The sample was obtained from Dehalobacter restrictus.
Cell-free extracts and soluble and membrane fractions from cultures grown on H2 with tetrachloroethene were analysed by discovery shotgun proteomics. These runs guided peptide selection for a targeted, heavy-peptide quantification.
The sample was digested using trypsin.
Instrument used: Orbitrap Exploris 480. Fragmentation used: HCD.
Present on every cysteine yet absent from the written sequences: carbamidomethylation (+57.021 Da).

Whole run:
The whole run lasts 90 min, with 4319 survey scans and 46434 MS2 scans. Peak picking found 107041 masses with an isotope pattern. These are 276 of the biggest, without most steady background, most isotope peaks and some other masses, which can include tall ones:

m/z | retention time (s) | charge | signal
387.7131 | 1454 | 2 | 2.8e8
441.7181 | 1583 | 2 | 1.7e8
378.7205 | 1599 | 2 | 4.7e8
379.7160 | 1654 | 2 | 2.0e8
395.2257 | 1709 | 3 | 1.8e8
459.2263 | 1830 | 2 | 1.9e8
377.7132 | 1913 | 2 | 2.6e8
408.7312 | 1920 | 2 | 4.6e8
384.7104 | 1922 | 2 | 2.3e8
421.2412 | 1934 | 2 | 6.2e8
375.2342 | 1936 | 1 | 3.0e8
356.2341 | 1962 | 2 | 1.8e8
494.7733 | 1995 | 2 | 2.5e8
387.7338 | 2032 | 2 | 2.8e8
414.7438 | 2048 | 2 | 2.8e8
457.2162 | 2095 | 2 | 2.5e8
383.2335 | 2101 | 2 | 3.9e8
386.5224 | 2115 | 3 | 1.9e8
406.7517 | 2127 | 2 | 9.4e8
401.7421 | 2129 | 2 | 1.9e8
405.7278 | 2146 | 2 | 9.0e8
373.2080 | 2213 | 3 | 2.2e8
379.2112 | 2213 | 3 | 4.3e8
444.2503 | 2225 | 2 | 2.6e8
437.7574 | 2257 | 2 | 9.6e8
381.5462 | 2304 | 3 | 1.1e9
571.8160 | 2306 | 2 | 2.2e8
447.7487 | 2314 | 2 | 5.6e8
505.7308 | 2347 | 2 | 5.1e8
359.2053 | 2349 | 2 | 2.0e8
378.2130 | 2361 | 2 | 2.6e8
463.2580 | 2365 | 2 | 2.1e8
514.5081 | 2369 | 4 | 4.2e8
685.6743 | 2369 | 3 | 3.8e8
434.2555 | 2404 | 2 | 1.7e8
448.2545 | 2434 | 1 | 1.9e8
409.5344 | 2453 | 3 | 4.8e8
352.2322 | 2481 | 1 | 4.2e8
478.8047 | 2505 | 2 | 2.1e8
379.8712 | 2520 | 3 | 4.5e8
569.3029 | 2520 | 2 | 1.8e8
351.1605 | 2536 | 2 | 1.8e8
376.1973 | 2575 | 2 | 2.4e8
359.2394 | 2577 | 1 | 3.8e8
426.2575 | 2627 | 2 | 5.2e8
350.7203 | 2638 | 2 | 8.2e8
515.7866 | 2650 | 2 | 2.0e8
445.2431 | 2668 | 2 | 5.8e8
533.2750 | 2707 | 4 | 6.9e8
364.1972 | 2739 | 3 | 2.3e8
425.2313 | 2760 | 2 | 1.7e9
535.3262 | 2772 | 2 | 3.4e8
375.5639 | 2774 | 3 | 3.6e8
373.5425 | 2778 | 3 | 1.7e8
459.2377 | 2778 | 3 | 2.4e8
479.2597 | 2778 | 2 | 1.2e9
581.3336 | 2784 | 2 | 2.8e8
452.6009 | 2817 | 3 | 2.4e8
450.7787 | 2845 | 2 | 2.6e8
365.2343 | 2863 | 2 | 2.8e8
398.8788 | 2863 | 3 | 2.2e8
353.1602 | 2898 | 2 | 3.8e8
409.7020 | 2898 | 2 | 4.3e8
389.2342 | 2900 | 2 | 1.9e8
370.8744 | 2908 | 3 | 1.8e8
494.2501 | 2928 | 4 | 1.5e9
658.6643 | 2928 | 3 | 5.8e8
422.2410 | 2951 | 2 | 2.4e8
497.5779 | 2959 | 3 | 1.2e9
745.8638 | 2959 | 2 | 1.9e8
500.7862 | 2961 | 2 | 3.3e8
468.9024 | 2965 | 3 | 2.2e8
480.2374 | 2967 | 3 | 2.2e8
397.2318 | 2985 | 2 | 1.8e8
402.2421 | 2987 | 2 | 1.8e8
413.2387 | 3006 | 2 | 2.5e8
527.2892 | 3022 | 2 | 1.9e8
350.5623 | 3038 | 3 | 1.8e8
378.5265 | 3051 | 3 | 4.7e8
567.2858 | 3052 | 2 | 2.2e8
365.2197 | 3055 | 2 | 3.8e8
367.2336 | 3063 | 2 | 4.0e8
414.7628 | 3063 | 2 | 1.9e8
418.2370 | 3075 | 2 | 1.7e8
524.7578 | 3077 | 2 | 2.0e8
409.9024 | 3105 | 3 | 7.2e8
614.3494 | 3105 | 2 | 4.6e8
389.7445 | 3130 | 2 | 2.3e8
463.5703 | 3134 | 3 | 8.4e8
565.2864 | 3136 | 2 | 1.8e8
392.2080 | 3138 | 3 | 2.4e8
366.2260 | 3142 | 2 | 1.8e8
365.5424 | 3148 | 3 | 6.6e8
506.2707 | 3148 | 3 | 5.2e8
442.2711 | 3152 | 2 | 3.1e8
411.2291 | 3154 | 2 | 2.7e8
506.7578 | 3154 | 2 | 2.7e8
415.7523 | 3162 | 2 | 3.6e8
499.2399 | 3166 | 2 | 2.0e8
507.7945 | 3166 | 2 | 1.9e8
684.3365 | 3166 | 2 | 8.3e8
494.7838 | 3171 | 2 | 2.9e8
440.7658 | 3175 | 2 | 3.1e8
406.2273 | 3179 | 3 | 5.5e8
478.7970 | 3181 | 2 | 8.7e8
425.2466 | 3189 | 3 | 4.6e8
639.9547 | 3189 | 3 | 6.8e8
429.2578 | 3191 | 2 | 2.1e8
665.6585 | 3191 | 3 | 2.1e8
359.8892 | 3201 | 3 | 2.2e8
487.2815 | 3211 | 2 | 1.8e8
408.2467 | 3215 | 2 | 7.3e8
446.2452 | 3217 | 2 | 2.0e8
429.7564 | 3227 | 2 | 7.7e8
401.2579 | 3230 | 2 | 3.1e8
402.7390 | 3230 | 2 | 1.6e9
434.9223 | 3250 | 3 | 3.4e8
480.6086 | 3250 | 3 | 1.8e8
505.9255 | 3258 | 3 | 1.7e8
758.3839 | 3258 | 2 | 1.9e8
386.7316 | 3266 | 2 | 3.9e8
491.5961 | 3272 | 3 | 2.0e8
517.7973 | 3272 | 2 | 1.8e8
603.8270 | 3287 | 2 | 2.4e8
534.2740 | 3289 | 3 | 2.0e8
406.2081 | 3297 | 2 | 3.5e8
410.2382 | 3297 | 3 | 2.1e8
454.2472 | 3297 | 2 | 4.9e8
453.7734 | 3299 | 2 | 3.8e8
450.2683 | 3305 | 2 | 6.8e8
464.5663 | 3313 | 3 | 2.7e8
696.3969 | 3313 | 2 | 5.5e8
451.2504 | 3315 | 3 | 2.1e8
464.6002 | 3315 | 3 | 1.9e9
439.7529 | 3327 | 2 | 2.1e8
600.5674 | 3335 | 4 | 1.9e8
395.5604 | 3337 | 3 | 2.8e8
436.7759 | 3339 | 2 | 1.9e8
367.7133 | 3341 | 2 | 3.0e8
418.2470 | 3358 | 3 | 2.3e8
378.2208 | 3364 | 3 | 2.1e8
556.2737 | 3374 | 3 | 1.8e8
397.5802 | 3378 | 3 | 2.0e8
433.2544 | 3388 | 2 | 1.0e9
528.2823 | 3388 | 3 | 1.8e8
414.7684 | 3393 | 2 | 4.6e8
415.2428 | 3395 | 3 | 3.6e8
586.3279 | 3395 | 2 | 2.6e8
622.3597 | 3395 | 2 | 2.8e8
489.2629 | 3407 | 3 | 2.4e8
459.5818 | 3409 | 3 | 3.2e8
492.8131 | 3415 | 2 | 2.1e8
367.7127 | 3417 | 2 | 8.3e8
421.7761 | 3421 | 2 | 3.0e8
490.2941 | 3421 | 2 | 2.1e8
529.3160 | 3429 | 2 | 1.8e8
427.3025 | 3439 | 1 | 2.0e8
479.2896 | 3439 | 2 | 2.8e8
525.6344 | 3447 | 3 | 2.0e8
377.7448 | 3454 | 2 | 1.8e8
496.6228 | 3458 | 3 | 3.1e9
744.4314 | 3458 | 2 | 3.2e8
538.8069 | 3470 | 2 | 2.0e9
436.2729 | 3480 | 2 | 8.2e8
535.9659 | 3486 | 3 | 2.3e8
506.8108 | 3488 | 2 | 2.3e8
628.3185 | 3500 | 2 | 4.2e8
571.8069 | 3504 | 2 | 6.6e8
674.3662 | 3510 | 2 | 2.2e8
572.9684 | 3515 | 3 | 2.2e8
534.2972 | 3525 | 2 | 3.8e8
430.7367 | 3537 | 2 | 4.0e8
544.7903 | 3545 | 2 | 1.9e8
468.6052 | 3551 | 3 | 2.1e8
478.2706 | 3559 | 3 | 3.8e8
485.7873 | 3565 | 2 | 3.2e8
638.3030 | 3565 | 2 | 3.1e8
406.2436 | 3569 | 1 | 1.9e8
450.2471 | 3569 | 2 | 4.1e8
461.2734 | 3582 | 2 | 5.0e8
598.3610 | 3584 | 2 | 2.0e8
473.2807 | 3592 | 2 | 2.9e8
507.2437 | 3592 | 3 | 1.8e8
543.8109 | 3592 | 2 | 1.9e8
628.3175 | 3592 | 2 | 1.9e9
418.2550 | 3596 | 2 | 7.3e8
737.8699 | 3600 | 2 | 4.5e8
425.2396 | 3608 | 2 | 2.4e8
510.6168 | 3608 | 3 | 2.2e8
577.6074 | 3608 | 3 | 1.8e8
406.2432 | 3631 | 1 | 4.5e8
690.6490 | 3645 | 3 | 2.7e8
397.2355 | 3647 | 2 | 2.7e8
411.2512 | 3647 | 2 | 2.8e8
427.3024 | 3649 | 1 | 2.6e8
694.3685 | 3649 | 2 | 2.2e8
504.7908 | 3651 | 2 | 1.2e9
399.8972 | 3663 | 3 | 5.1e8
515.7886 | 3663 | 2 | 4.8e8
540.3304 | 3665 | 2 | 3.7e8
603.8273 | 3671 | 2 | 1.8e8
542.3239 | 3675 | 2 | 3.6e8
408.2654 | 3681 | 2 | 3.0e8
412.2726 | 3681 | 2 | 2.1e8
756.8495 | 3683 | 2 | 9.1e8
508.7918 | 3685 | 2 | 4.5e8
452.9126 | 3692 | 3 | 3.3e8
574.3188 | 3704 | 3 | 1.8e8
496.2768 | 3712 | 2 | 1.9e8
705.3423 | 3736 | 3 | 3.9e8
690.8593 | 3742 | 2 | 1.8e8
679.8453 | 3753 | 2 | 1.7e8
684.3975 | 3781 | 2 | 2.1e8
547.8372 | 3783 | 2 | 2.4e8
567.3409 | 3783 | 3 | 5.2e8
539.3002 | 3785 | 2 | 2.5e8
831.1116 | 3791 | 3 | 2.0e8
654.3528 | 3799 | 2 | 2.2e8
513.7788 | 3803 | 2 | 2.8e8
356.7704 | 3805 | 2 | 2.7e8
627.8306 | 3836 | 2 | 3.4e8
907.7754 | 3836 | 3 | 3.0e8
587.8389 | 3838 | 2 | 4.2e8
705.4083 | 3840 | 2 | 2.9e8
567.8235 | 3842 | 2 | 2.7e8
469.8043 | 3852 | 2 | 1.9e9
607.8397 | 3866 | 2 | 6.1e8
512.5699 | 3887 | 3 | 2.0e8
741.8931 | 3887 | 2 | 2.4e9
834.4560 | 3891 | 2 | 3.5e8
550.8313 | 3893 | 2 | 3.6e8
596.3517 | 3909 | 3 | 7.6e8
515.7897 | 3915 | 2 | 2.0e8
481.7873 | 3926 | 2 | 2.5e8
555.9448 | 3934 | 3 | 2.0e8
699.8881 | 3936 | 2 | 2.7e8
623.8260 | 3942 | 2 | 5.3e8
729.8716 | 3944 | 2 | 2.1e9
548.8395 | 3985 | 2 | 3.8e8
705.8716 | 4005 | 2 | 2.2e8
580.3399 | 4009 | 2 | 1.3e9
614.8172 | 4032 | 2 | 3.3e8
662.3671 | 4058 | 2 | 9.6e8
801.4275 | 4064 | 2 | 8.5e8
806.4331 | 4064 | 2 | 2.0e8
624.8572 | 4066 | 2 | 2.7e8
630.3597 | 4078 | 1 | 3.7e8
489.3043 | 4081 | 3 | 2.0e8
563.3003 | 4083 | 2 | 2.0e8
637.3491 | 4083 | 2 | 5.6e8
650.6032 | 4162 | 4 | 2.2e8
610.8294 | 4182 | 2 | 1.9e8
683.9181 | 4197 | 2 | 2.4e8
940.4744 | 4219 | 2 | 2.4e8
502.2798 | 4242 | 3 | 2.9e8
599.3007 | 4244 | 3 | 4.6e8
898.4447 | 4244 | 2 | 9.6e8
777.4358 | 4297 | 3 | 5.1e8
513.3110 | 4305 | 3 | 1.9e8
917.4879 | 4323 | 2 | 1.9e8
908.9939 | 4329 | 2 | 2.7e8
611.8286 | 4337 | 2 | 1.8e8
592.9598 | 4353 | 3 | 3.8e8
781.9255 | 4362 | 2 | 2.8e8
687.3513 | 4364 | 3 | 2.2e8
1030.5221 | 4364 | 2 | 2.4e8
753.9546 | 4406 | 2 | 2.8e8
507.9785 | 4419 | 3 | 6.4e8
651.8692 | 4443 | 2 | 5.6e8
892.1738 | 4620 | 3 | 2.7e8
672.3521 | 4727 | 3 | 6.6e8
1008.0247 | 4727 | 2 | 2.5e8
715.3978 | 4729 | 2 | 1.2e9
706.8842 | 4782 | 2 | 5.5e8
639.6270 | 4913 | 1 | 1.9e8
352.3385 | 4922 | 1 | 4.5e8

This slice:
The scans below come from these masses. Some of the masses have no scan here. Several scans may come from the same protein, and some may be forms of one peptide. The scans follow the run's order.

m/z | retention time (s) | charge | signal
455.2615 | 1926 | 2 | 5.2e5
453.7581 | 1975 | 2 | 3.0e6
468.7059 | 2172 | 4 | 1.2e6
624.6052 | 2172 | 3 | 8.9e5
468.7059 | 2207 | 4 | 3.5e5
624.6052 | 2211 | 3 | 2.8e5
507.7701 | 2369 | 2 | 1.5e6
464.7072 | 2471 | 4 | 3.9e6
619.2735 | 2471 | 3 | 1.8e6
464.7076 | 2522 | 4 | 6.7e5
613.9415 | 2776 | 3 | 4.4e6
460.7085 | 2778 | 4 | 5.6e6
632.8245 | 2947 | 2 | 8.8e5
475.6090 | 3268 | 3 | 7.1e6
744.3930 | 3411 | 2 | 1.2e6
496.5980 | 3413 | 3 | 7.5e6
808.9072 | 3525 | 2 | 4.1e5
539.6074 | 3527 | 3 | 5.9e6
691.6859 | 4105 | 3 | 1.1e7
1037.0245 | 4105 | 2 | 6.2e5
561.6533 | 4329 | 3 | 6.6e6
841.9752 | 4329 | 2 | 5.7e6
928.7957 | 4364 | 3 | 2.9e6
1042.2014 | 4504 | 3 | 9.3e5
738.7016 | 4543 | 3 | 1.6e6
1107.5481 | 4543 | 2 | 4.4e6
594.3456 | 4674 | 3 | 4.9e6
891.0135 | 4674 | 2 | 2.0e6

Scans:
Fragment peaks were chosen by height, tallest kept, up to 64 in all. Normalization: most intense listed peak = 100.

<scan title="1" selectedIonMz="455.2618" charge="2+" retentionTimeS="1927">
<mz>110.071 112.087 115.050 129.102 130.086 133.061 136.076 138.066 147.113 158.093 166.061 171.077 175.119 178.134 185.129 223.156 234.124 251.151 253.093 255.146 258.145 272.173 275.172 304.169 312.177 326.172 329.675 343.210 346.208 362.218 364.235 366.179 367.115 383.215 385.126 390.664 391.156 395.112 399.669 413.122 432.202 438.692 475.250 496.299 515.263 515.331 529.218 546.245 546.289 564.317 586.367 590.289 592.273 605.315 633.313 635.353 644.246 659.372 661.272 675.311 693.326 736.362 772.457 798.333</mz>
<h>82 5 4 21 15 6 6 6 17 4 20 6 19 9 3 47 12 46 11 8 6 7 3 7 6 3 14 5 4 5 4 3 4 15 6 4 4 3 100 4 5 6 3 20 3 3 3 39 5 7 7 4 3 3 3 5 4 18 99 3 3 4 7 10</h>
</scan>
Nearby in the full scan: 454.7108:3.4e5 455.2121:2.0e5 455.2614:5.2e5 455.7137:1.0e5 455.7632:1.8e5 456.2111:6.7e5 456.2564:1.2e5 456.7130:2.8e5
Peptide candidates:
#1 HIIAEAQK	99%
From: Protein RecA (recA, A0A857DHV0)
Peak identities: {"110.071": "imm(H)", "223.156": "a2", "251.151": "b2", "129.102": "y1-H2O", "659.372": "y6", "147.113": "y1", "130.086": "y1-NH3", "772.457": "y7", "564.317": "b5", "258.145": "y2-NH3", "546.289": "y5", "635.353": "b6", "346.208": "y3", "364.235": "b3", "475.250": "y4", "275.172": "y2"}

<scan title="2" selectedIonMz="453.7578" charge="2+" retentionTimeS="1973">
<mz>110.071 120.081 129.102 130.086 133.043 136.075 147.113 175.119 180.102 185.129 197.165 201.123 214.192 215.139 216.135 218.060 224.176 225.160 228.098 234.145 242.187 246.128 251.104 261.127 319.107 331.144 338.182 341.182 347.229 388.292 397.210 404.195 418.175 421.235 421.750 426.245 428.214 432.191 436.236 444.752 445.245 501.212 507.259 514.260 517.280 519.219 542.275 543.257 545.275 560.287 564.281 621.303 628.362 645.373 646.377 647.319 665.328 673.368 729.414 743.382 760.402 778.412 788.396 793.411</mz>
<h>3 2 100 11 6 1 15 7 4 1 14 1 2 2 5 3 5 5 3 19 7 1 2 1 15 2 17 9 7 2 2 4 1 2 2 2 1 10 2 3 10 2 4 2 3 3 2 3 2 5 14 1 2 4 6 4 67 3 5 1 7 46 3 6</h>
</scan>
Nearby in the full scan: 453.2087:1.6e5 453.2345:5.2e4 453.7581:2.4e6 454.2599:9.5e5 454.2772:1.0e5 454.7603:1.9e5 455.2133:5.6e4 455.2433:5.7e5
Peptide candidates:
#1 KLTGCISK	99%
From: Protein RecA (recA, A0A857DHV0)
Peak identities: {"129.102": "y1-H2O", "665.328": "y6", "778.412": "y7", "234.145": "y2", "147.113": "y1", "319.107": "internal TGC", "564.281": "y5", "130.086": "y1-NH3", "445.245": "p-NH3++", "432.191": "internal LTGC", "347.229": "y3", "760.402": "b7", "242.187": "b2", "133.043": "imm(C(cam))", "216.135": "y2-H2O", "224.176": "b2-H2O", "560.287": "b5", "225.160": "b2-NH3", "507.259": "y4", "645.373": "a6", "647.319": "y6-H2O", "444.752": "p-H2O++", "673.368": "b6", "543.257": "b5-NH3", "218.060": "internal GC", "331.144": "internal GCI", "214.192": "a2", "542.275": "b5-H2O", "215.139": "internal LT", "418.175": "internal GCIS", "201.123": "internal IS", "743.382": "b7-NH3"}

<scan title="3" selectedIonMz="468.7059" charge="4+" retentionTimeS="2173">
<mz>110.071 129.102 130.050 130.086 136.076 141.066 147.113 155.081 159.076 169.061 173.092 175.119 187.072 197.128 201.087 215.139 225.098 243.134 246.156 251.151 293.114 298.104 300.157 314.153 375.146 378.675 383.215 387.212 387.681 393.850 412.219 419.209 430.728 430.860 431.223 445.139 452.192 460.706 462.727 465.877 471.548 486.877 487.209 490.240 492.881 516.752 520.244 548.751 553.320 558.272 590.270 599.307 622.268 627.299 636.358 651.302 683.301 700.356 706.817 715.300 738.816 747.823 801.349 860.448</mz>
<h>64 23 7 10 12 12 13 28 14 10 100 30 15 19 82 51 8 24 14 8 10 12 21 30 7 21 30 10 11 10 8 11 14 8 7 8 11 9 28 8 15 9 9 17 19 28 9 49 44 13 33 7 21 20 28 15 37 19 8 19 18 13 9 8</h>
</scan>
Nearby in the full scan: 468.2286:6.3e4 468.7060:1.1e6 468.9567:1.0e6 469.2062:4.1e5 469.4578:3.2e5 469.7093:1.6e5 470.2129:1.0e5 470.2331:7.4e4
Peptide candidates:
#1 AEIEGEM(+15.99)GDSHM(+15.99)GLHAR	99%
From: Protein RecA (recA, A0A857DHV0)
Peak identities: {"173.092": "a2", "201.087": "b2", "110.071": "imm(H)", "215.139": "internal EI-CO", "548.751": "y10++", "553.320": "y5", "683.301": "y13-CH4SO++", "590.270": "y11-CH4SO++", "175.119": "y1", "383.215": "y3", "462.727": "y8++", "636.358": "y6-CH4SO", "516.752": "y10-CH4SO++", "243.134": "internal EI", "300.157": "internal IEG", "622.268": "y11++", "700.356": "y6", "715.300": "y13++", "187.072": "internal EG", "246.156": "y2", "430.728": "y8-CH4SO++", "159.076": "internal EG-CO", "419.209": "y7++", "387.212": "y7-CH4SO++", "169.061": "internal EG-H2O", "520.244": "y9++", "251.151": "internal LH", "860.448": "y8-CH4SO", "225.098": "internal SH"}

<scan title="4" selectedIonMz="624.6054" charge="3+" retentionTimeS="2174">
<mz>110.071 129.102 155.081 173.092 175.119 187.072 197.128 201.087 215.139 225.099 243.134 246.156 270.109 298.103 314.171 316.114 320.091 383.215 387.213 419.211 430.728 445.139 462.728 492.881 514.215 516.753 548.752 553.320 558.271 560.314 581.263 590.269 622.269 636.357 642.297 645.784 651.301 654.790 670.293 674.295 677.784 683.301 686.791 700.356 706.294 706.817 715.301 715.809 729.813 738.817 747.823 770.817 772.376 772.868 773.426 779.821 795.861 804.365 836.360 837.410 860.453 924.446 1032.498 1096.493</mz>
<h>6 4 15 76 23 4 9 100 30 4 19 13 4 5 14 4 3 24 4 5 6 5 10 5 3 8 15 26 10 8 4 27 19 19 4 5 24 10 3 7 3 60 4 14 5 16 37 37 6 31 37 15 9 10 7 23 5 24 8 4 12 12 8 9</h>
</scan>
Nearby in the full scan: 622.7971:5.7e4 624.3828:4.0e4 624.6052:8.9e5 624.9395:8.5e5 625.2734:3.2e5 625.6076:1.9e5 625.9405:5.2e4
Same neutral mass as scan 3, in a different charge state and at about the same time. Recurring here: scan 3's y3, y5, y6, y7++, y8++, y10++, y11++ and y13++.
Peptide candidates:
#1 AEIEGEM(+15.99)GDSHM(+15.99)GLHAR	99%
From: Protein RecA (recA, A0A857DHV0)
Peak identities: {"201.087": "b2", "173.092": "a2", "683.301": "y13-CH4SO++", "747.823": "y14-CH4SO++", "715.301": "y13++", "715.809": "y13++ iso1", "215.139": "internal EI-CO", "590.269": "y11-CH4SO++", "553.320": "y5", "804.365": "y15-CH4SO++", "383.215": "y3", "779.821": "y14++", "175.119": "y1", "622.269": "y11++", "243.134": "internal EI", "636.357": "y6-CH4SO", "770.817": "y14-H2O++", "548.752": "y10++", "700.356": "y6", "314.171": "b3", "246.156": "y2", "860.453": "y8-CH4SO", "924.446": "y8", "462.728": "y8++", "654.790": "y12-CH4SO++", "1096.493": "y10", "516.753": "y10-CH4SO++", "836.360": "y15++", "1032.498": "y10-CH4SO", "110.071": "imm(H)", "430.728": "y8-CH4SO++", "706.294": "y13-H2O++", "419.211": "y7++", "298.103": "internal EGE-H2O", "837.410": "y7", "187.072": "internal EG", "316.114": "internal EGE", "225.099": "internal SH", "686.791": "y12++", "387.213": "y7-CH4SO++", "677.784": "y12-H2O++", "320.091": "internal M(+15.99)GD"}

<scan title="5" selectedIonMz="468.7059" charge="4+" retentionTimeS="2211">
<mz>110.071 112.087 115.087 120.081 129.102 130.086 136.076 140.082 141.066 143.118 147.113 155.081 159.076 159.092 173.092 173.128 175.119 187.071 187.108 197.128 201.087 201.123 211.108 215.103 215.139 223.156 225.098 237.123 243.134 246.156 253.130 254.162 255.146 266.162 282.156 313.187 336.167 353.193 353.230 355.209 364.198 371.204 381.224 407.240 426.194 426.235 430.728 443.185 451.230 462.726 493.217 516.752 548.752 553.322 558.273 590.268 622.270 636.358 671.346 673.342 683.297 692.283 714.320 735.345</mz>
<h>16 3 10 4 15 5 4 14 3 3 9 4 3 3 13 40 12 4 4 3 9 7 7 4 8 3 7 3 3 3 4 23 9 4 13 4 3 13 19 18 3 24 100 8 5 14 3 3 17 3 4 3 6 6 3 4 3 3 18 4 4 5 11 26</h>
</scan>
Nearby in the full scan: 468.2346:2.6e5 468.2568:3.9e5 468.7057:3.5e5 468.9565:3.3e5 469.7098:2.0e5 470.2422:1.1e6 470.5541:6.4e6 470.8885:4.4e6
Same precursor as scan 3. Recurring here: that scan's b2, y1, y2, y5, y8++, y10++ and y11++.
Peptide candidates:
#1 AEIEGEM(+15.99)GDSHM(+15.99)GLHAR	90%
From: Protein RecA (recA, A0A857DHV0)
Peak identities: {"110.071": "imm(H)", "173.092": "a2", "175.119": "y1", "201.087": "b2", "548.752": "y10++", "553.322": "y5", "590.268": "y11-CH4SO++", "516.752": "y10-CH4SO++", "636.358": "y6-CH4SO", "462.726": "y8++", "246.156": "y2", "430.728": "y8-CH4SO++", "622.270": "y11++", "112.087": "imm(R-NH3)"}

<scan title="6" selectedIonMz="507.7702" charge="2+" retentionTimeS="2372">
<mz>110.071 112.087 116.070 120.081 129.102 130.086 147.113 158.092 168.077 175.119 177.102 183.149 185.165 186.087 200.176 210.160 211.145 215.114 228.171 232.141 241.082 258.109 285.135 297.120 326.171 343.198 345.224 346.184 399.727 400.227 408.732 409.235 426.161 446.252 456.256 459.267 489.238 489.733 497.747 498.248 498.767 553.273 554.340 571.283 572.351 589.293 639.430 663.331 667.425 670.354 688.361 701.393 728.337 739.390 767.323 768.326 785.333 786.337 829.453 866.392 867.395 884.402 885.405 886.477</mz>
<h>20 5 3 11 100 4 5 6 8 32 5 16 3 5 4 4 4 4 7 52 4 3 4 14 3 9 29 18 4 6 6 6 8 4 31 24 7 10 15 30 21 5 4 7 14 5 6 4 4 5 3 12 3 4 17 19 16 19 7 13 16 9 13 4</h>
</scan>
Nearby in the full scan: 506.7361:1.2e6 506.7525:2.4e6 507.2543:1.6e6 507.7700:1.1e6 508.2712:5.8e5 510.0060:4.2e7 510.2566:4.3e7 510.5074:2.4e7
Peptide candidates:
#1 QGQEIIGNR	98%
From: Protein RecA (recA, A0A857DHV0)
Peak identities: {"175.119": "y1", "459.267": "y4", "498.767": "p-H2O++", "346.184": "y3", "572.351": "y5", "297.120": "b3-NH3", "701.393": "y6", "426.161": "b4-NH3", "168.077": "b2-H2O", "829.453": "y7", "158.092": "a2", "112.087": "imm(R-NH3)", "186.087": "b2", "886.477": "y8"}

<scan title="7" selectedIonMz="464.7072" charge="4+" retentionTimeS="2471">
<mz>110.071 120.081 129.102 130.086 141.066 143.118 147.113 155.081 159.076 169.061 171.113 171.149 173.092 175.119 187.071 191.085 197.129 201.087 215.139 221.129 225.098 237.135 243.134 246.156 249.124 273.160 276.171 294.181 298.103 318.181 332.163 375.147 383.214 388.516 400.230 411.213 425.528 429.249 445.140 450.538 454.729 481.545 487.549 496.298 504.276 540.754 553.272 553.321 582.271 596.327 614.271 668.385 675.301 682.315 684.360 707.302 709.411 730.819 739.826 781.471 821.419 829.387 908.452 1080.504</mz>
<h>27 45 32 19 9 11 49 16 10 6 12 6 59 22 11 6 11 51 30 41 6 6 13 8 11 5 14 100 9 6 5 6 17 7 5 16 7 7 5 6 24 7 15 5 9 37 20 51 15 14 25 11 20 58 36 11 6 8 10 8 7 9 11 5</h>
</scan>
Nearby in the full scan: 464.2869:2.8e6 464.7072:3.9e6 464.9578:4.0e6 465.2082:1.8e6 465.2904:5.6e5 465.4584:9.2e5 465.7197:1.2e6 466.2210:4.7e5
Relative to scan 4, the neutral mass is about 15.99 Da lighter. The peaks in common include that scan's b2, y1, y2, y3 and y5. Shifted by that mass, divided by the ion's charge: that scan's y6 to 684.360, y7 to 821.419, y7++ to 411.213, y8 to 908.452, y8++ to 454.729.
Peptide candidates:
#1 AEIEGEM(+15.99)GDSHMGLHAR	99%
From: Protein RecA (recA, A0A857DHV0)
Peak identities: {"173.092": "a2", "553.321": "y5", "201.087": "b2", "540.754": "y10++", "684.360": "y6", "110.071": "imm(H)", "614.271": "y11++", "454.729": "y8++", "175.119": "y1", "675.301": "y13-CH4SO++", "383.214": "y3", "411.213": "y7++", "582.271": "y11-CH4SO++", "707.302": "y13++", "908.452": "y8", "246.156": "y2", "821.419": "y7", "1080.504": "y10", "496.298": "y4"}

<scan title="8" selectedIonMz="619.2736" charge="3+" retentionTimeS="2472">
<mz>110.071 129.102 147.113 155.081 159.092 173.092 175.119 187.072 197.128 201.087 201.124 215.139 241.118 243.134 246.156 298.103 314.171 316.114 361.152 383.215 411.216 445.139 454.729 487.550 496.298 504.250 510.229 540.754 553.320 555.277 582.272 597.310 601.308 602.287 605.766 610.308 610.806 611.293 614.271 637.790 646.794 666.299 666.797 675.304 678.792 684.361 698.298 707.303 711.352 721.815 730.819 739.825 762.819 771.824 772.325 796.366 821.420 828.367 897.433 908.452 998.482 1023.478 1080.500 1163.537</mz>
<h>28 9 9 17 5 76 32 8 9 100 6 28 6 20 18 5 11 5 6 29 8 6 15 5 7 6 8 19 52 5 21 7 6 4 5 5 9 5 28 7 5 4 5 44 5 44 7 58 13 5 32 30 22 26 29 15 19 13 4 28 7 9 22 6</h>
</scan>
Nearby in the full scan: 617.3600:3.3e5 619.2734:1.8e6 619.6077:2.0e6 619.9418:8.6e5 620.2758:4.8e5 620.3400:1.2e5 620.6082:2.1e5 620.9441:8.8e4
Same neutral mass as scan 7, in a different charge state and at about the same time. The peaks in common include scan 7's y7, y7++, y8, y8++, y10, y10++, y11++ and y13++.
Peptide candidates:
#1 AEIEGEM(+15.99)GDSHMGLHAR	99%
From: Protein RecA (recA, A0A857DHV0)
Peak identities: {"201.087": "b2", "173.092": "a2", "707.303": "y13++", "553.320": "y5", "675.304": "y13-CH4SO++", "684.361": "y6", "175.119": "y1", "739.825": "y14-CH4SO++", "772.325": "y14++ iso1", "383.215": "y3", "614.271": "y11++", "908.452": "y8", "110.071": "imm(H)", "215.139": "internal EI-CO", "771.824": "y14++", "762.819": "y14-H2O++", "1080.500": "y10", "582.272": "y11-CH4SO++", "243.134": "internal EI", "821.420": "y7", "540.754": "y10++", "246.156": "y2", "796.366": "y15-CH4SO++", "454.729": "y8++", "828.367": "y15++", "314.171": "b3", "1023.478": "y9", "187.072": "internal EG", "411.216": "y7++", "698.298": "y13-H2O++", "496.298": "y4", "1163.537": "y11-CH4SO", "316.114": "internal EGE", "678.792": "y12++", "298.103": "internal EGE-H2O", "646.794": "y12-CH4SO++"}

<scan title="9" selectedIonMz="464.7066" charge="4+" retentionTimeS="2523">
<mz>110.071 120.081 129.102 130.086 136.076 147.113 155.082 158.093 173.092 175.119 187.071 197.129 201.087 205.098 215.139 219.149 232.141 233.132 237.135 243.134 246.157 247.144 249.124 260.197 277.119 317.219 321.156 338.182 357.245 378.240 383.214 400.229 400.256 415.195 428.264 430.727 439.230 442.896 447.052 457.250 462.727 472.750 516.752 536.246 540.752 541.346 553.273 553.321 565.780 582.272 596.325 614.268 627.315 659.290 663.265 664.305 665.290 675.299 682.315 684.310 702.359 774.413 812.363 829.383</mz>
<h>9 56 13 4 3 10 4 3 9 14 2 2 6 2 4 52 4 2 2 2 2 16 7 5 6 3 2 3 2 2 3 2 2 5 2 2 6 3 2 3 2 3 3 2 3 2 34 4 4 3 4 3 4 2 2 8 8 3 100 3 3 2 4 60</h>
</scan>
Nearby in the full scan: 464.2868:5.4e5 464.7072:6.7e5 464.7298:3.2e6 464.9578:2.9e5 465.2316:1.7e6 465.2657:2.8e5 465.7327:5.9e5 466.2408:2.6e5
Peptide candidates:
#1 AEIEGEMGDSHM(+15.99)GLHAR	45%
#2 AEIEGEM(+15.99)GDSHMGLHAR	45%
The fragments leave the site open.
From: Protein RecA (recA, A0A857DHV0)
Peak identities (first sequence): {"175.119": "y1", "110.071": "imm(H)", "173.092": "a2", "201.087": "b2", "553.321": "y5", "614.268": "y11++", "158.093": "y1-NH3", "582.272": "y11-CH4SO++", "383.214": "y3", "462.727": "y8++", "430.727": "y8-CH4SO++", "246.157": "y2"}
Probable second peptide in the scan: VFENTYR/2 at m/z 464.73, with b2 247.144, y2 338.182, y3 439.230, y4 553.273, y5 682.315, y6 829.383

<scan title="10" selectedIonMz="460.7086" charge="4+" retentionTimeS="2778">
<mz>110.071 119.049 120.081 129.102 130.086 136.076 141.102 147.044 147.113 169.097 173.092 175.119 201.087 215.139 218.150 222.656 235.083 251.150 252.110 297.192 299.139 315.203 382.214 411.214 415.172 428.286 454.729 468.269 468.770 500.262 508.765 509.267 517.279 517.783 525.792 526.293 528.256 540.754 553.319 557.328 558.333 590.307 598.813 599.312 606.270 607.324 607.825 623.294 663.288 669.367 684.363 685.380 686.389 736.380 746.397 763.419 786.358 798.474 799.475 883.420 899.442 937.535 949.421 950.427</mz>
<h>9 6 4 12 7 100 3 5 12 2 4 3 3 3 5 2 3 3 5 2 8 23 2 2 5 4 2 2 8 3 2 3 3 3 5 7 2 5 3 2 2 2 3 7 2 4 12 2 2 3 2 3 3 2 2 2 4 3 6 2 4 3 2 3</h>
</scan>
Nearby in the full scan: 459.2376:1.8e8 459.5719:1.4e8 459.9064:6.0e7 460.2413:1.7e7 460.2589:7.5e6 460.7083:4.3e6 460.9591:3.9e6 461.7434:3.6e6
Relative to scan 8, the neutral mass is about 15.99 Da lighter. The peaks in common include that scan's b2, y1, y5, y6, y7++, y8++ and y10++. Shifted by that mass, divided by the ion's charge: that scan's y11++ to 606.270.
Peptide candidates:
#1 AEIEGEMGDSHMGLHAR	90%
From: Protein RecA (recA, A0A857DHV0)
Peak identities: {"110.071": "imm(H)", "540.754": "y10++", "173.092": "a2", "201.087": "b2", "553.319": "y5", "175.119": "y1", "606.270": "y11++", "684.363": "y6", "454.729": "y8++", "411.214": "y7++"}

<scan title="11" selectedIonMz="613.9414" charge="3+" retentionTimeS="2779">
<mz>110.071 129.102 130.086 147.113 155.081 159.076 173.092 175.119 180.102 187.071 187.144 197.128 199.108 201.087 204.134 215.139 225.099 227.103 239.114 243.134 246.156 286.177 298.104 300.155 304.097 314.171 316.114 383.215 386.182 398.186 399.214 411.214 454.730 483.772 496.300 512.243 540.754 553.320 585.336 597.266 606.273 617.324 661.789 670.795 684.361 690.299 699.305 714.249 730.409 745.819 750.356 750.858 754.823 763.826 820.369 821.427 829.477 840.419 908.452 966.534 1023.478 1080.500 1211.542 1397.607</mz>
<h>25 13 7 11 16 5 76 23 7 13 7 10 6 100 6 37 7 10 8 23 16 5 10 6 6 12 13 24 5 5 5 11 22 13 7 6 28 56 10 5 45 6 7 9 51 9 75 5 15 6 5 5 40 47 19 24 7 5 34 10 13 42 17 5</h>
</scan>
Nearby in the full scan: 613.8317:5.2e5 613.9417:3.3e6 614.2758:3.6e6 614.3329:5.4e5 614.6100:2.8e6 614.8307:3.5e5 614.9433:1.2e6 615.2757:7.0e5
The same neutral mass as scan 10, in a different charge state and at about the same time. Recurring here: scan 10's b2, y1, y5, y6, y7++, y8++, y10++ and y11++.
Peptide candidates:
#1 AEIEGEMGDSHMGLHAR	99%
From: Protein RecA (recA, A0A857DHV0)
Peak identities: {"201.087": "b2", "173.092": "a2", "699.305": "y13++", "553.320": "y5", "684.361": "y6", "763.826": "y14++", "606.273": "y11++", "1080.500": "y10", "754.823": "y14-H2O++", "215.139": "internal EI-CO", "908.452": "y8", "540.754": "y10++", "110.071": "imm(H)", "383.215": "y3", "821.427": "y7", "243.134": "internal EI", "175.119": "y1", "454.730": "y8++", "820.369": "y15++", "1211.542": "y11", "246.156": "y2", "316.114": "internal EGE", "187.071": "internal EG", "1023.478": "y9", "314.171": "b3", "411.214": "y7++", "298.104": "internal EGE-H2O", "670.795": "y12++", "690.299": "y13-H2O++", "225.099": "internal SH", "496.300": "y4", "661.789": "y12-H2O++", "512.243": "y9++", "304.097": "internal MGD", "300.155": "internal IEG", "1397.607": "y13", "159.076": "internal EG-CO", "597.266": "y11-H2O++", "286.177": "a3"}
Probable second peptide in the scan: IM(+15.99)HVIGDLQGK/2 at m/z 613.83, with y1 147.113, y2 204.134, b3 398.186, y6 617.324, y7 730.409, y8 829.477, y9 966.534

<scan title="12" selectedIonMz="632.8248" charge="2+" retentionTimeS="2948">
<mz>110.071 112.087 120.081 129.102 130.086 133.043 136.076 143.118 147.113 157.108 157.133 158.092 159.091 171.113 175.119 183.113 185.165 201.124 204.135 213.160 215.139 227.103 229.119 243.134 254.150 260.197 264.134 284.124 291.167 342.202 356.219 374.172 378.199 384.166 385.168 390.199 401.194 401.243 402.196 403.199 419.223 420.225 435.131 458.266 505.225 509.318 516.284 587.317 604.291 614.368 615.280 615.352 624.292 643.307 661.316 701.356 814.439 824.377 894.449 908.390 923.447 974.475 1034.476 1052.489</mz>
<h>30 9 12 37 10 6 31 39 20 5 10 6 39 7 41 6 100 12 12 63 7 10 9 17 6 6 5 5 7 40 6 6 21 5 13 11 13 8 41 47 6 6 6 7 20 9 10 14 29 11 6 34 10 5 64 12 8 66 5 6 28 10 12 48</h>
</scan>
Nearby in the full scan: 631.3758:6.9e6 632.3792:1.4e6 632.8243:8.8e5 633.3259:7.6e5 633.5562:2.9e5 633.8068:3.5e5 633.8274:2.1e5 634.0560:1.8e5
Peptide candidates:
#1 VIEVYGPESSGK	99%
From: Protein RecA (recA, A0A857DHV0)
Peak identities: {"185.165": "a2", "824.377": "y8", "661.316": "y7", "213.160": "b2", "1052.489": "y10", "342.202": "b3", "129.102": "y1-H2O", "136.076": "imm(Y)", "604.291": "y6", "923.447": "y9", "378.199": "y4", "147.113": "y1", "243.134": "internal IE", "204.135": "y2", "201.124": "internal EV-CO", "1034.476": "y10-H2O", "974.475": "b9", "130.086": "y1-NH3", "227.103": "internal PE", "229.119": "internal EV", "291.167": "y3", "215.139": "internal IE-CO", "643.307": "y7-H2O", "284.124": "internal GPE"}

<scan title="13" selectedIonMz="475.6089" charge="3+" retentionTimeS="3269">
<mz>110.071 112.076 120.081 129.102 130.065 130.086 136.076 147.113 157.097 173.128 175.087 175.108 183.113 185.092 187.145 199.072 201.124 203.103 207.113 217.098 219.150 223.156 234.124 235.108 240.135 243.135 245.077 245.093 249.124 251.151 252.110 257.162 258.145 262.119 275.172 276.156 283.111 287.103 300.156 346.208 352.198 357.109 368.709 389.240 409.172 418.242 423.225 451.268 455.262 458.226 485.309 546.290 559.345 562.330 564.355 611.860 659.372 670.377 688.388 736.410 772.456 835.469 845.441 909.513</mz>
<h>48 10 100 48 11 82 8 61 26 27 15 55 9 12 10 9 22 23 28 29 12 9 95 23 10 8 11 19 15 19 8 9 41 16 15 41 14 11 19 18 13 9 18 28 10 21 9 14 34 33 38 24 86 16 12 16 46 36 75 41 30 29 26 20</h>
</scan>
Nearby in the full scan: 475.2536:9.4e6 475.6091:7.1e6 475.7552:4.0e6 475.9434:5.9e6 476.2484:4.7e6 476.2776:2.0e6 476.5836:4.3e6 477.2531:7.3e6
Relative to scan 1, this peptide measures about 515.30 Da heavier. Recurring here: that scan's y1, y2, y3, y5, y6 and y7.
Peptide candidates:
#1 TTVTLHIIAEAQK	99%
From: Protein RecA (recA, A0A857DHV0)
Peak identities: {"130.086": "y1-NH3", "147.113": "y1", "175.108": "a2", "110.071": "imm(H)", "129.102": "y1-H2O", "659.372": "y6", "258.145": "y2-NH3", "455.262": "y8++", "458.226": "y4-NH3", "772.456": "y7", "546.290": "y5", "203.103": "b2", "909.513": "y8", "346.208": "y3", "562.330": "y10++", "611.860": "y11++", "275.172": "y2", "451.268": "internal VTLH", "352.198": "internal TLH", "185.092": "b2-H2O", "257.162": "y2-H2O"}

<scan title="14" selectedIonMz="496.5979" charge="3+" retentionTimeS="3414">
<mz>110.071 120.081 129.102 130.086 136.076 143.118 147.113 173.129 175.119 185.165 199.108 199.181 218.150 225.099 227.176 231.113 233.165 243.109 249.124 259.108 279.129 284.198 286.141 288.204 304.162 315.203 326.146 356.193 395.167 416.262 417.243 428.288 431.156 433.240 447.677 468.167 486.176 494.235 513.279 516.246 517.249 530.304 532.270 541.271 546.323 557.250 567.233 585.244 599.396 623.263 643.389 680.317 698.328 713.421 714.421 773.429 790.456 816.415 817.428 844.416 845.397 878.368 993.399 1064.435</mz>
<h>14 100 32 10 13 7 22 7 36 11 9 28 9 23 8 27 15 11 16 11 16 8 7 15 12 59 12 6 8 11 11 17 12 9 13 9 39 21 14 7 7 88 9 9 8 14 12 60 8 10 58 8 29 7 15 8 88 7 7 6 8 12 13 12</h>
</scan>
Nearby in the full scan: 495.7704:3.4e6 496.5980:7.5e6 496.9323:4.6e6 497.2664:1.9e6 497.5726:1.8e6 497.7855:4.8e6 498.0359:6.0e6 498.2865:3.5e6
Peptide candidates:
#1 SHTCVIFINQIR	99%
From: Protein RecA (recA, A0A857DHV0)
Peak identities: {"120.081": "imm(F)", "530.304": "y4", "790.456": "y6", "585.244": "b5", "643.389": "y5", "486.176": "b4", "175.119": "y1", "698.328": "b6", "225.099": "b2", "288.204": "y2", "557.250": "a5", "110.071": "imm(H)", "513.279": "y4-NH3", "326.146": "b3", "567.233": "b5-H2O", "243.109": "internal NQ", "416.262": "y3", "468.167": "b4-H2O", "680.317": "b6-H2O", "845.397": "b7", "773.429": "y6-NH3", "356.193": "internal INQ"}

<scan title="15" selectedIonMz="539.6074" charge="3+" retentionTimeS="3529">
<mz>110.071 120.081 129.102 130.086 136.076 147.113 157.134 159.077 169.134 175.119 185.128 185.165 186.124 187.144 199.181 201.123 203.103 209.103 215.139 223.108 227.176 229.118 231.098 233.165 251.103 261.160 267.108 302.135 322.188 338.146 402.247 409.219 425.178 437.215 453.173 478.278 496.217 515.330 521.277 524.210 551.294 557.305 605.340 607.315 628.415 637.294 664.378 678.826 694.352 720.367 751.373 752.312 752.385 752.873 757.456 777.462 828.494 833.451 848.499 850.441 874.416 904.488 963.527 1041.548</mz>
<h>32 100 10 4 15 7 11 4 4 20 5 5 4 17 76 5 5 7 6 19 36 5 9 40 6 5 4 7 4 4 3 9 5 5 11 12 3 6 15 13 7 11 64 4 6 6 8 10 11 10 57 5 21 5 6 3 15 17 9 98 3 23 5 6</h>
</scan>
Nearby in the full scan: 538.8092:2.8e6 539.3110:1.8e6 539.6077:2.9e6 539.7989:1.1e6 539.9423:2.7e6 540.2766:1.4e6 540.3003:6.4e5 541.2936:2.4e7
Peptide candidates:
#1 FIDAEHALDPVYAR	99%
From: Protein RecA (recA, A0A857DHV0)
Peak identities: {"120.081": "imm(F)", "605.340": "y5", "233.165": "a2", "110.071": "imm(H)", "904.488": "y8", "175.119": "y1", "833.451": "y7", "136.076": "imm(Y)", "521.277": "y9++", "453.173": "internal DAEH", "720.367": "y6", "678.826": "y12++", "409.219": "y3", "1041.548": "y9", "261.160": "b2", "437.215": "internal HALD", "322.188": "internal HAL", "338.146": "internal AEH"}

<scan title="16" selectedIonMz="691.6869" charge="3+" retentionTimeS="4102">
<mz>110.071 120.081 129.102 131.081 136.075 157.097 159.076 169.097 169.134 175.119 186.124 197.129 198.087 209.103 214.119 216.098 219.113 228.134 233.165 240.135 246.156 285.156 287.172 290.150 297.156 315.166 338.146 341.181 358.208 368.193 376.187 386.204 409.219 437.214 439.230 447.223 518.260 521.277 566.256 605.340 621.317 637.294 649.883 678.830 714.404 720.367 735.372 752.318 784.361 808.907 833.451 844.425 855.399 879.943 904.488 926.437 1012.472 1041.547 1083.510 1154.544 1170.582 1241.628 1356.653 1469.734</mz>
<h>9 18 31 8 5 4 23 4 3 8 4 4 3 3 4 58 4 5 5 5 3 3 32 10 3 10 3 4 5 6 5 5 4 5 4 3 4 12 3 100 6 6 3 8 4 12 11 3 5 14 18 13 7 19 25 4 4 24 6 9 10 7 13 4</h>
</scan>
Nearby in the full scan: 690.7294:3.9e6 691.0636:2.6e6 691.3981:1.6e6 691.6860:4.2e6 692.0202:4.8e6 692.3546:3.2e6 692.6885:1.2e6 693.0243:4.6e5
Compared with scan 15, the neutral mass is about 456.24 Da heavier. Shared peaks include scan 15's y3, y5, y6, y7, y8, y9, y9++ and y12++.
Peptide candidates:
#1 TGGVAAFIDAEHALDPVYAR	99%
From: Protein RecA (recA, A0A857DHV0)
Peak identities: {"605.340": "y5", "216.098": "b3", "287.172": "a4", "129.102": "internal GV-CO", "904.488": "y8", "1041.547": "y9", "159.076": "b2", "879.943": "y16++", "120.081": "imm(F)", "833.451": "y7", "808.907": "y14++", "844.425": "y15++", "1356.653": "y12", "720.367": "y6", "521.277": "y9++", "735.372": "y13++", "315.166": "b4", "290.150": "internal AAF", "1170.582": "y10", "110.071": "imm(H)", "678.830": "y12++", "175.119": "y1", "131.081": "a2", "1241.628": "y11", "621.317": "y11++", "368.193": "b5-H2O", "376.187": "internal FID", "437.214": "internal HALD", "358.208": "a5", "386.204": "b5", "228.134": "internal GVA", "136.075": "imm(Y)", "214.119": "internal GGV", "219.113": "internal AF", "157.097": "internal GV", "409.219": "y3", "439.230": "b6-H2O", "1469.734": "y13", "197.129": "internal PV", "209.103": "internal HA", "246.156": "y2", "198.087": "b3-H2O", "285.156": "internal GGVA", "297.156": "b4-H2O", "169.134": "internal PV-CO", "447.223": "internal AFID", "338.146": "internal AEH"}

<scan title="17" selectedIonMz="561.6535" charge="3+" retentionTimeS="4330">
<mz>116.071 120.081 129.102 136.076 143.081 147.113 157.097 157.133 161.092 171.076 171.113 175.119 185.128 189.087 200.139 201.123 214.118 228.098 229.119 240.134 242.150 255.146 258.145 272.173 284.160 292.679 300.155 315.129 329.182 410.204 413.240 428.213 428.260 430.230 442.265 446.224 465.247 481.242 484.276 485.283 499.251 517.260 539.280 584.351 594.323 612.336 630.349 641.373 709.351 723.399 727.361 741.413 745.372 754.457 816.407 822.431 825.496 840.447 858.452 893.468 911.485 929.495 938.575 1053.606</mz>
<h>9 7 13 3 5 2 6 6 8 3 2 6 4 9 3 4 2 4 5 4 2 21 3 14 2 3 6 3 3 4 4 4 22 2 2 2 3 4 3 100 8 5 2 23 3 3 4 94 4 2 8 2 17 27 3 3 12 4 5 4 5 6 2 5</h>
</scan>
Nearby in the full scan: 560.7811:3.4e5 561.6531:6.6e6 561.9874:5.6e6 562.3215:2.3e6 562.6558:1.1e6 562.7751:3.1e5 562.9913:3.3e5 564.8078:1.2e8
Peptide candidates:
#1 STGSLALDLALGVGGVPR	99%
From: Protein RecA (recA, A0A857DHV0)
Peak identities: {"485.283": "y5", "641.373": "y7", "754.457": "y8", "584.351": "y6", "428.260": "y4", "255.146": "y2-NH3", "745.372": "b8", "272.173": "y2", "129.102": "internal GV-CO", "825.496": "y9", "189.087": "b2", "161.092": "a2", "727.361": "b8-H2O", "499.251": "b6-H2O", "157.097": "internal GV", "300.155": "internal ALD", "175.119": "y1", "157.133": "internal LA-CO", "929.495": "b10", "229.119": "internal LD", "1053.606": "y11", "517.260": "b6", "911.485": "b10-H2O", "858.452": "b9", "840.447": "b9-H2O", "228.098": "b3-H2O", "630.349": "b7", "428.213": "b5-H2O", "413.240": "internal LALD", "201.123": "internal SL", "185.128": "internal LA", "240.134": "internal GSL-H2O", "292.679": "y6++", "315.129": "b4-H2O", "612.336": "b7-H2O", "329.182": "internal GSLA", "171.076": "b2-H2O", "258.145": "internal GSL", "242.150": "internal ALG", "214.118": "internal GVG", "938.575": "y10", "171.113": "internal LG", "446.224": "b5"}

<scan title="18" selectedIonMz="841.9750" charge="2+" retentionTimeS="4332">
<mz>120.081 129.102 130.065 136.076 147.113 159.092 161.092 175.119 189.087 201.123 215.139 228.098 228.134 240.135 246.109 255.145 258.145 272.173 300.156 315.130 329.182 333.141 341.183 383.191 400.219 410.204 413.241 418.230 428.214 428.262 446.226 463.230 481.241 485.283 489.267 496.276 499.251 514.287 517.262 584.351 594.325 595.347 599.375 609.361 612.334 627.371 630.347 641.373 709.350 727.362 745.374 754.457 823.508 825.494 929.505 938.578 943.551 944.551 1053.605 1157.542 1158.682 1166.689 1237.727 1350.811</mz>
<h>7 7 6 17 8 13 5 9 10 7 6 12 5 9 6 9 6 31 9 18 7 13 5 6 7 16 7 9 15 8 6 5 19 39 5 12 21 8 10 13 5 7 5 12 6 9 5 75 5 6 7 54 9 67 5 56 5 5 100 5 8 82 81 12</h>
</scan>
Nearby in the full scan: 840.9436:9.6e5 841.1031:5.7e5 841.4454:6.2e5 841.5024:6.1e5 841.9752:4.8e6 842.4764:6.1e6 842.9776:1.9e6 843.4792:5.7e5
Same neutral mass as scan 17, in a different charge state and at about the same time. Recurring here: that scan's y4, y5, y6, y7, y8, y9, y10 and y11.
Peptide candidates:
#1 STGSLALDLALGVGGVPR	99%
From: Protein RecA (recA, A0A857DHV0)
Peak identities: {"1053.605": "y11", "1166.689": "y12", "1237.727": "y13", "641.373": "y7", "825.494": "y9", "938.578": "y10", "754.457": "y8", "485.283": "y5", "272.173": "y2", "499.251": "b6-H2O", "315.130": "b4-H2O", "428.214": "b5-H2O", "584.351": "y6", "333.141": "b4", "228.098": "b3-H2O", "1350.811": "y14", "189.087": "b2", "517.262": "b6", "300.156": "internal ALD", "255.145": "y2-NH3", "240.135": "internal GSL-H2O", "175.119": "y1", "418.230": "a5", "428.262": "y4", "745.374": "b8", "413.241": "internal LALD", "329.182": "internal GSLA", "201.123": "internal SL", "246.109": "b3", "727.362": "b8-H2O", "446.226": "b5", "612.334": "b7-H2O", "258.145": "internal GSL", "489.267": "a6", "630.347": "b7", "161.092": "a2"}

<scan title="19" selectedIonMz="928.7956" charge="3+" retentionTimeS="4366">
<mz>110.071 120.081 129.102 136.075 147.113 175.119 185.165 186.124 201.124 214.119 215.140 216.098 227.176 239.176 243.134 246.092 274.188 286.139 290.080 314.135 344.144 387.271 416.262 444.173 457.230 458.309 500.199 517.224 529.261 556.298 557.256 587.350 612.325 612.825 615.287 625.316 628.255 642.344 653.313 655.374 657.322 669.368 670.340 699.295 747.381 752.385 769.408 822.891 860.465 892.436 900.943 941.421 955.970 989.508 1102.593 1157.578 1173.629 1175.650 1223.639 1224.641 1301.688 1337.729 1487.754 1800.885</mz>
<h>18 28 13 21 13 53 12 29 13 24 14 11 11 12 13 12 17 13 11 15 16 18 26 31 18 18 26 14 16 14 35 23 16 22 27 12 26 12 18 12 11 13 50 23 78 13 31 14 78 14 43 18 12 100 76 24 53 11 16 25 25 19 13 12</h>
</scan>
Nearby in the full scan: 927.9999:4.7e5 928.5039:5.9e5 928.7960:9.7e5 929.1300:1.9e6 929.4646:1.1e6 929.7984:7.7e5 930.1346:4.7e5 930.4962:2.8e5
Peptide candidates:
#1 NVDDLLVSQPDTGEQALEICEALVR	99%
From: Protein RecA (recA, A0A857DHV0)
Peak identities: {"989.508": "y8", "860.465": "y7", "747.381": "y6", "1102.593": "y9", "1173.629": "y10", "175.119": "y1", "670.340": "b6", "900.943": "y16++", "557.256": "b5", "444.173": "b4", "769.408": "b7", "186.124": "a2", "628.255": "internal PDTGEQ", "500.199": "internal PDTGE", "1301.688": "y11", "214.119": "b2", "587.350": "y5", "387.271": "y3", "457.230": "internal DDLL", "458.309": "y4", "653.313": "b6-NH3", "274.188": "y2", "344.144": "internal DDL", "529.261": "a5", "314.135": "internal PDT", "215.140": "internal LE-CO", "892.436": "y16-NH3++", "752.385": "b7-NH3", "243.134": "internal LE", "1487.754": "y13", "642.344": "y11-H2O++", "1800.885": "y16", "955.970": "y17-H2O++", "290.080": "internal CE", "216.098": "internal SQ", "227.176": "internal LL"}

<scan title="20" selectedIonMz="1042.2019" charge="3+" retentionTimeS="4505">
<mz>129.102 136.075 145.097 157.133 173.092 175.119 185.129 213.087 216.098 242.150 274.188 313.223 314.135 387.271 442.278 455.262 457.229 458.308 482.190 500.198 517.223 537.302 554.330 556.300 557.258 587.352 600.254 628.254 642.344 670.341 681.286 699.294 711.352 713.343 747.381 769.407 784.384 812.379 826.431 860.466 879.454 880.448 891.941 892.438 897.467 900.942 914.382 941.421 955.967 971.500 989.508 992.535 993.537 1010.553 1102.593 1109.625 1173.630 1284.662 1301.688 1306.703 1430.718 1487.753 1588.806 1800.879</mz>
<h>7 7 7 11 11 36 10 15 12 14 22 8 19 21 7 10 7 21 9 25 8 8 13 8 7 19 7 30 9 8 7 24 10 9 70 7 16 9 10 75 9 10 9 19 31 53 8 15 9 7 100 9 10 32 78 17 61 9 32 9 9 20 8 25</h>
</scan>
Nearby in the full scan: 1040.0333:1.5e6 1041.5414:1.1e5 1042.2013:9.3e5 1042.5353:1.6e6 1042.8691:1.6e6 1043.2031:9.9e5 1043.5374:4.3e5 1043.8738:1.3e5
Compared with scan 19, the neutral mass is about 340.22 Da heavier. Shared peaks include scan 19's y7, y8, y9, y10, y11, y13, y16 and y16++. Moved by the same mass: that scan's b2 to 554.330 (b6 here), b4 to 784.384 (b8 here), b5 to 897.467 (b9 here), b6 to 1010.553 (b10 here), b7 to 1109.625 (b11 here).
Peptide candidates:
#1 ALGVNVDDLLVSQPDTGEQALEICEALVR	99%
From: Protein RecA (recA, A0A857DHV0)
Peak identities: {"989.508": "y8", "1102.593": "y9", "860.466": "y7", "747.381": "y6", "1173.630": "y10", "900.942": "y16++", "175.119": "y1", "1301.688": "y11", "1010.553": "b10", "897.467": "b9", "628.254": "internal PDTGEQ", "1800.879": "y16", "500.198": "internal PDTGE", "274.188": "y2", "458.308": "y4", "387.271": "y3", "1487.753": "y13", "587.352": "y5", "314.135": "internal PDT", "892.438": "y16-NH3++", "1109.625": "b11", "784.384": "b8", "213.087": "internal PD", "242.150": "b3", "554.330": "b6", "216.098": "internal SQ", "157.133": "a2", "185.129": "b2", "880.448": "b9-NH3", "455.262": "b5", "993.537": "b10-H2O iso1", "891.941": "y16-H2O++", "879.454": "b9-H2O", "992.535": "b10-H2O", "1306.703": "b13-H2O", "955.967": "y17-H2O++", "1284.662": "y11-NH3", "642.344": "y11-H2O++", "1588.806": "y14", "537.302": "b6-NH3", "971.500": "y8-H2O", "457.229": "internal DDLL"}

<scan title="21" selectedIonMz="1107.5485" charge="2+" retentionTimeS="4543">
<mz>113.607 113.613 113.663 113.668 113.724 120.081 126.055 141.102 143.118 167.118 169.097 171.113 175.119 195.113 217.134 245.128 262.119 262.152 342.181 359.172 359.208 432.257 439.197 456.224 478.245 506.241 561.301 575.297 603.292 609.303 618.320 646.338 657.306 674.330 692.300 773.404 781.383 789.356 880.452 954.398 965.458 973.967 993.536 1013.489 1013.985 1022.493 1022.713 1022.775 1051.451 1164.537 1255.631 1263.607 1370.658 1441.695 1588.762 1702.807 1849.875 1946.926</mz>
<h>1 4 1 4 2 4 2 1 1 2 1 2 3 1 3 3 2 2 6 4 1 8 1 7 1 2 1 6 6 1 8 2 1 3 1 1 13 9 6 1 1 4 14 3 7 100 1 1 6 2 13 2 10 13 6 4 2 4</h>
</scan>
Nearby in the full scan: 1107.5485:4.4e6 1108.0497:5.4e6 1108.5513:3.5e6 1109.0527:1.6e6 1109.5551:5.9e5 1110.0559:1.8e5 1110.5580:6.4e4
Peptide candidates:
#1 VAPPFNFADFDLVYGEGISR	99%
From: Protein RecA (recA, A0A857DHV0)
Peak identities: {"1022.493": "y18++", "993.536": "y9", "1441.695": "y13", "1255.631": "y11", "781.383": "y7", "1370.658": "y12", "432.257": "y4", "618.320": "y6", "1013.985": "y18-NH3++", "456.224": "internal PPFN", "880.452": "y8", "1588.762": "y14", "342.181": "internal PPF", "603.292": "internal PPFNF", "1702.807": "y15", "1946.926": "y17", "973.967": "y17++", "120.081": "imm(F)", "359.172": "internal PFN", "674.330": "internal PPFNFA", "175.119": "y1", "245.128": "internal PF", "217.134": "internal PF-CO", "1013.489": "y18-H2O++", "1849.875": "y16", "262.152": "y2", "171.113": "b2", "262.119": "internal FN", "506.241": "internal PFNF", "167.118": "internal PP-CO", "195.113": "internal PP", "692.300": "internal PFNFAD", "143.118": "a2", "609.303": "b6-NH3", "773.404": "b7", "169.097": "internal AP", "561.301": "y5", "141.102": "internal AP-CO", "965.458": "y17-NH3++"}

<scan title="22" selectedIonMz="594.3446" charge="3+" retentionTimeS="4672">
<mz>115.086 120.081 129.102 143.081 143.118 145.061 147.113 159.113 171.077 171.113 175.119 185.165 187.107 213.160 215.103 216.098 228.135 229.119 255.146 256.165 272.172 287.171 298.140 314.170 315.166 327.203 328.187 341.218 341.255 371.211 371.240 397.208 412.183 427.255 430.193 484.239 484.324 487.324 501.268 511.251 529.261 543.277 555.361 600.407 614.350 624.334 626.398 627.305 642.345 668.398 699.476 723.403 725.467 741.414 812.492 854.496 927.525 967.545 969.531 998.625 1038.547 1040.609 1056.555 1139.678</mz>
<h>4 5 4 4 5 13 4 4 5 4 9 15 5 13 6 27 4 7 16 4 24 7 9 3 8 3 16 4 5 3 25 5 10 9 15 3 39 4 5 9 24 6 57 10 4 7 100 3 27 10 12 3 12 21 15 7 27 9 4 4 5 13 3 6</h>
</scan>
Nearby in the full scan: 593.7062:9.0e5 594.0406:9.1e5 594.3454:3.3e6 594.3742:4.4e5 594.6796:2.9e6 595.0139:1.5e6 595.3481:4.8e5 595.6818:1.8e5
Peptide candidates:
#1 SGAVDVIVIDSVAALVPR	99%
From: Protein RecA (recA, A0A857DHV0)
Peak identities: {"626.398": "y6", "555.361": "y5", "484.324": "y4", "642.345": "b7", "216.098": "b3", "927.525": "y9", "371.240": "y3", "272.172": "y2", "529.261": "b6", "741.414": "b8", "255.146": "y2-NH3", "328.187": "internal DVI", "430.193": "b5", "185.165": "internal VI-CO", "812.492": "y8", "1040.609": "y10", "145.061": "b2", "213.160": "internal VI", "725.467": "y7", "412.183": "b5-H2O", "427.255": "internal VDVI", "175.119": "y1", "511.251": "b6-H2O", "315.166": "b4", "624.334": "b7-H2O", "287.171": "a4", "854.496": "b9", "229.119": "internal ID", "1139.678": "y11", "215.103": "internal VD", "501.268": "a6", "1038.547": "b11-H2O", "187.107": "internal SV", "143.118": "internal AV-CO", "228.135": "internal GAV", "614.350": "a7", "115.086": "internal AA-CO", "171.113": "internal AV", "159.113": "internal SV-CO", "256.165": "internal AAL", "969.531": "b10", "143.081": "internal AA", "314.170": "internal VDV", "1056.555": "b11", "723.403": "b8-H2O"}
Probable second peptide in the scan: KLVPTELGEIVINLLK/3 at m/z 593.71, with y1 147.113, b3 341.255, y4 487.324, y5 600.407, b6 668.398, y6 699.476, b9 967.545, y9 998.625

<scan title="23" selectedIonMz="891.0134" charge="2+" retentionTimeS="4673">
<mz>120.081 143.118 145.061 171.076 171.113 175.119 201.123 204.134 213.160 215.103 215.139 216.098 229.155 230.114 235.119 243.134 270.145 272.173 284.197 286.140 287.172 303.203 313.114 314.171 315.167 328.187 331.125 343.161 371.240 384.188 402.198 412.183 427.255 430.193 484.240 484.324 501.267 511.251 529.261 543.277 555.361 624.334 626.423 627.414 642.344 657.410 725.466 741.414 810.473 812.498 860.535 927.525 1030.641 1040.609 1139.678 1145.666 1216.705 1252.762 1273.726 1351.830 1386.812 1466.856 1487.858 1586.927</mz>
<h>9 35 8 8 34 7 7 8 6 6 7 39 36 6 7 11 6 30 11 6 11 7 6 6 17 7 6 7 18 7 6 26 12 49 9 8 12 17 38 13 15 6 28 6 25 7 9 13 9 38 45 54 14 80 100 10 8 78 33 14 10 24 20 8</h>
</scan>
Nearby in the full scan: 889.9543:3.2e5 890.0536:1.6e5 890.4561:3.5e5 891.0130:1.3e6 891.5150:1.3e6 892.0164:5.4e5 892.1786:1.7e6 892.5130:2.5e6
Same neutral mass as scan 22, in a different charge state and at about the same time. Shared peaks include scan 22's y3, y4, y5, y7, y8, y9, y10 and y11.
Peptide candidates:
#1 SGAVDVIVIDSVAALVPR	99%
From: Protein RecA (recA, A0A857DHV0)
Peak identities: {"1139.678": "y11", "1040.609": "y10", "1252.762": "y12", "927.525": "y9", "430.193": "b5", "216.098": "b3", "812.498": "y8", "529.261": "b6", "143.118": "internal AV-CO", "171.113": "internal AV", "272.173": "y2", "412.183": "b5-H2O", "642.344": "b7", "1466.856": "y14", "371.240": "y3", "511.251": "b6-H2O", "315.167": "b4", "555.361": "y5", "1351.830": "y13", "741.414": "b8", "427.255": "internal VDVI", "501.267": "a6", "287.172": "a4", "284.197": "internal ALV", "725.466": "y7", "810.473": "y16-NH3++", "145.061": "b2", "484.324": "y4", "328.187": "internal DVI", "343.161": "internal GAVD", "175.119": "y1", "624.334": "b7-H2O", "402.198": "a5", "286.140": "internal AVD", "314.171": "internal VDV", "213.160": "internal VI", "215.103": "internal VD"}

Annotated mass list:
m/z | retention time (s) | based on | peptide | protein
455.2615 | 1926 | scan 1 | HIIAEAQK | recA
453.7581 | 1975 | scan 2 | KLTGCISK | recA
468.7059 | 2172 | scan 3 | AEIEGEM(+15.99)GDSHM(+15.99)GLHAR | recA
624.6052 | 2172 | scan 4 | AEIEGEM(+15.99)GDSHM(+15.99)GLHAR | recA
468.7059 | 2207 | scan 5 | AEIEGEM(+15.99)GDSHM(+15.99)GLHAR | recA
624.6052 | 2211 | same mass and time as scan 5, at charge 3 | AEIEGEM(+15.99)GDSHM(+15.99)GLHAR | recA
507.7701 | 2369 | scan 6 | QGQEIIGNR | recA
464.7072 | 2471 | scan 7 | AEIEGEM(+15.99)GDSHMGLHAR | recA
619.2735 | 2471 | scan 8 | AEIEGEM(+15.99)GDSHMGLHAR | recA
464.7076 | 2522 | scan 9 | AEIEGEMGDSHM(+15.99)GLHAR (site uncertain) | recA
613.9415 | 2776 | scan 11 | AEIEGEMGDSHMGLHAR | recA
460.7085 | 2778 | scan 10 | AEIEGEMGDSHMGLHAR | recA
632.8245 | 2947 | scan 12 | VIEVYGPESSGK | recA
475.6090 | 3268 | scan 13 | TTVTLHIIAEAQK | recA
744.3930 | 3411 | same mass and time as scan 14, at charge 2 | SHTCVIFINQIR | recA
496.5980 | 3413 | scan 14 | SHTCVIFINQIR | recA
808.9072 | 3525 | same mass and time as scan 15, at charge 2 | FIDAEHALDPVYAR | recA
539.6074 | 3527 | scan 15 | FIDAEHALDPVYAR | recA
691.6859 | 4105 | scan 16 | TGGVAAFIDAEHALDPVYAR | recA
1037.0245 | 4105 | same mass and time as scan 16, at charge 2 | TGGVAAFIDAEHALDPVYAR | recA
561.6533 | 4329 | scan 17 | STGSLALDLALGVGGVPR | recA
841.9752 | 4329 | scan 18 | STGSLALDLALGVGGVPR | recA
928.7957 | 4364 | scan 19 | NVDDLLVSQPDTGEQALEICEALVR | recA
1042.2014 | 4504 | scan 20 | ALGVNVDDLLVSQPDTGEQALEICEALVR | recA
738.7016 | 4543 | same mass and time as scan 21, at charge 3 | VAPPFNFADFDLVYGEGISR | recA
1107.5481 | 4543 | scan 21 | VAPPFNFADFDLVYGEGISR | recA
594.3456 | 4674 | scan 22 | SGAVDVIVIDSVAALVPR | recA
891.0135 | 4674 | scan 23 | SGAVDVIVIDSVAALVPR | recA

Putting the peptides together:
- Scans 1, 2, 3, 4, 5, 6, 7, 8, 9, 10, 11, 12, 13, 14, 15, 16, 17, 18, 19, 20, 21, 22 and 23: 14 peptides of Protein RecA (recA, A0A857DHV0). These scans cover residues 42-59, 62-170, 178-197, 234-242 and 252-271 of its 346 residues.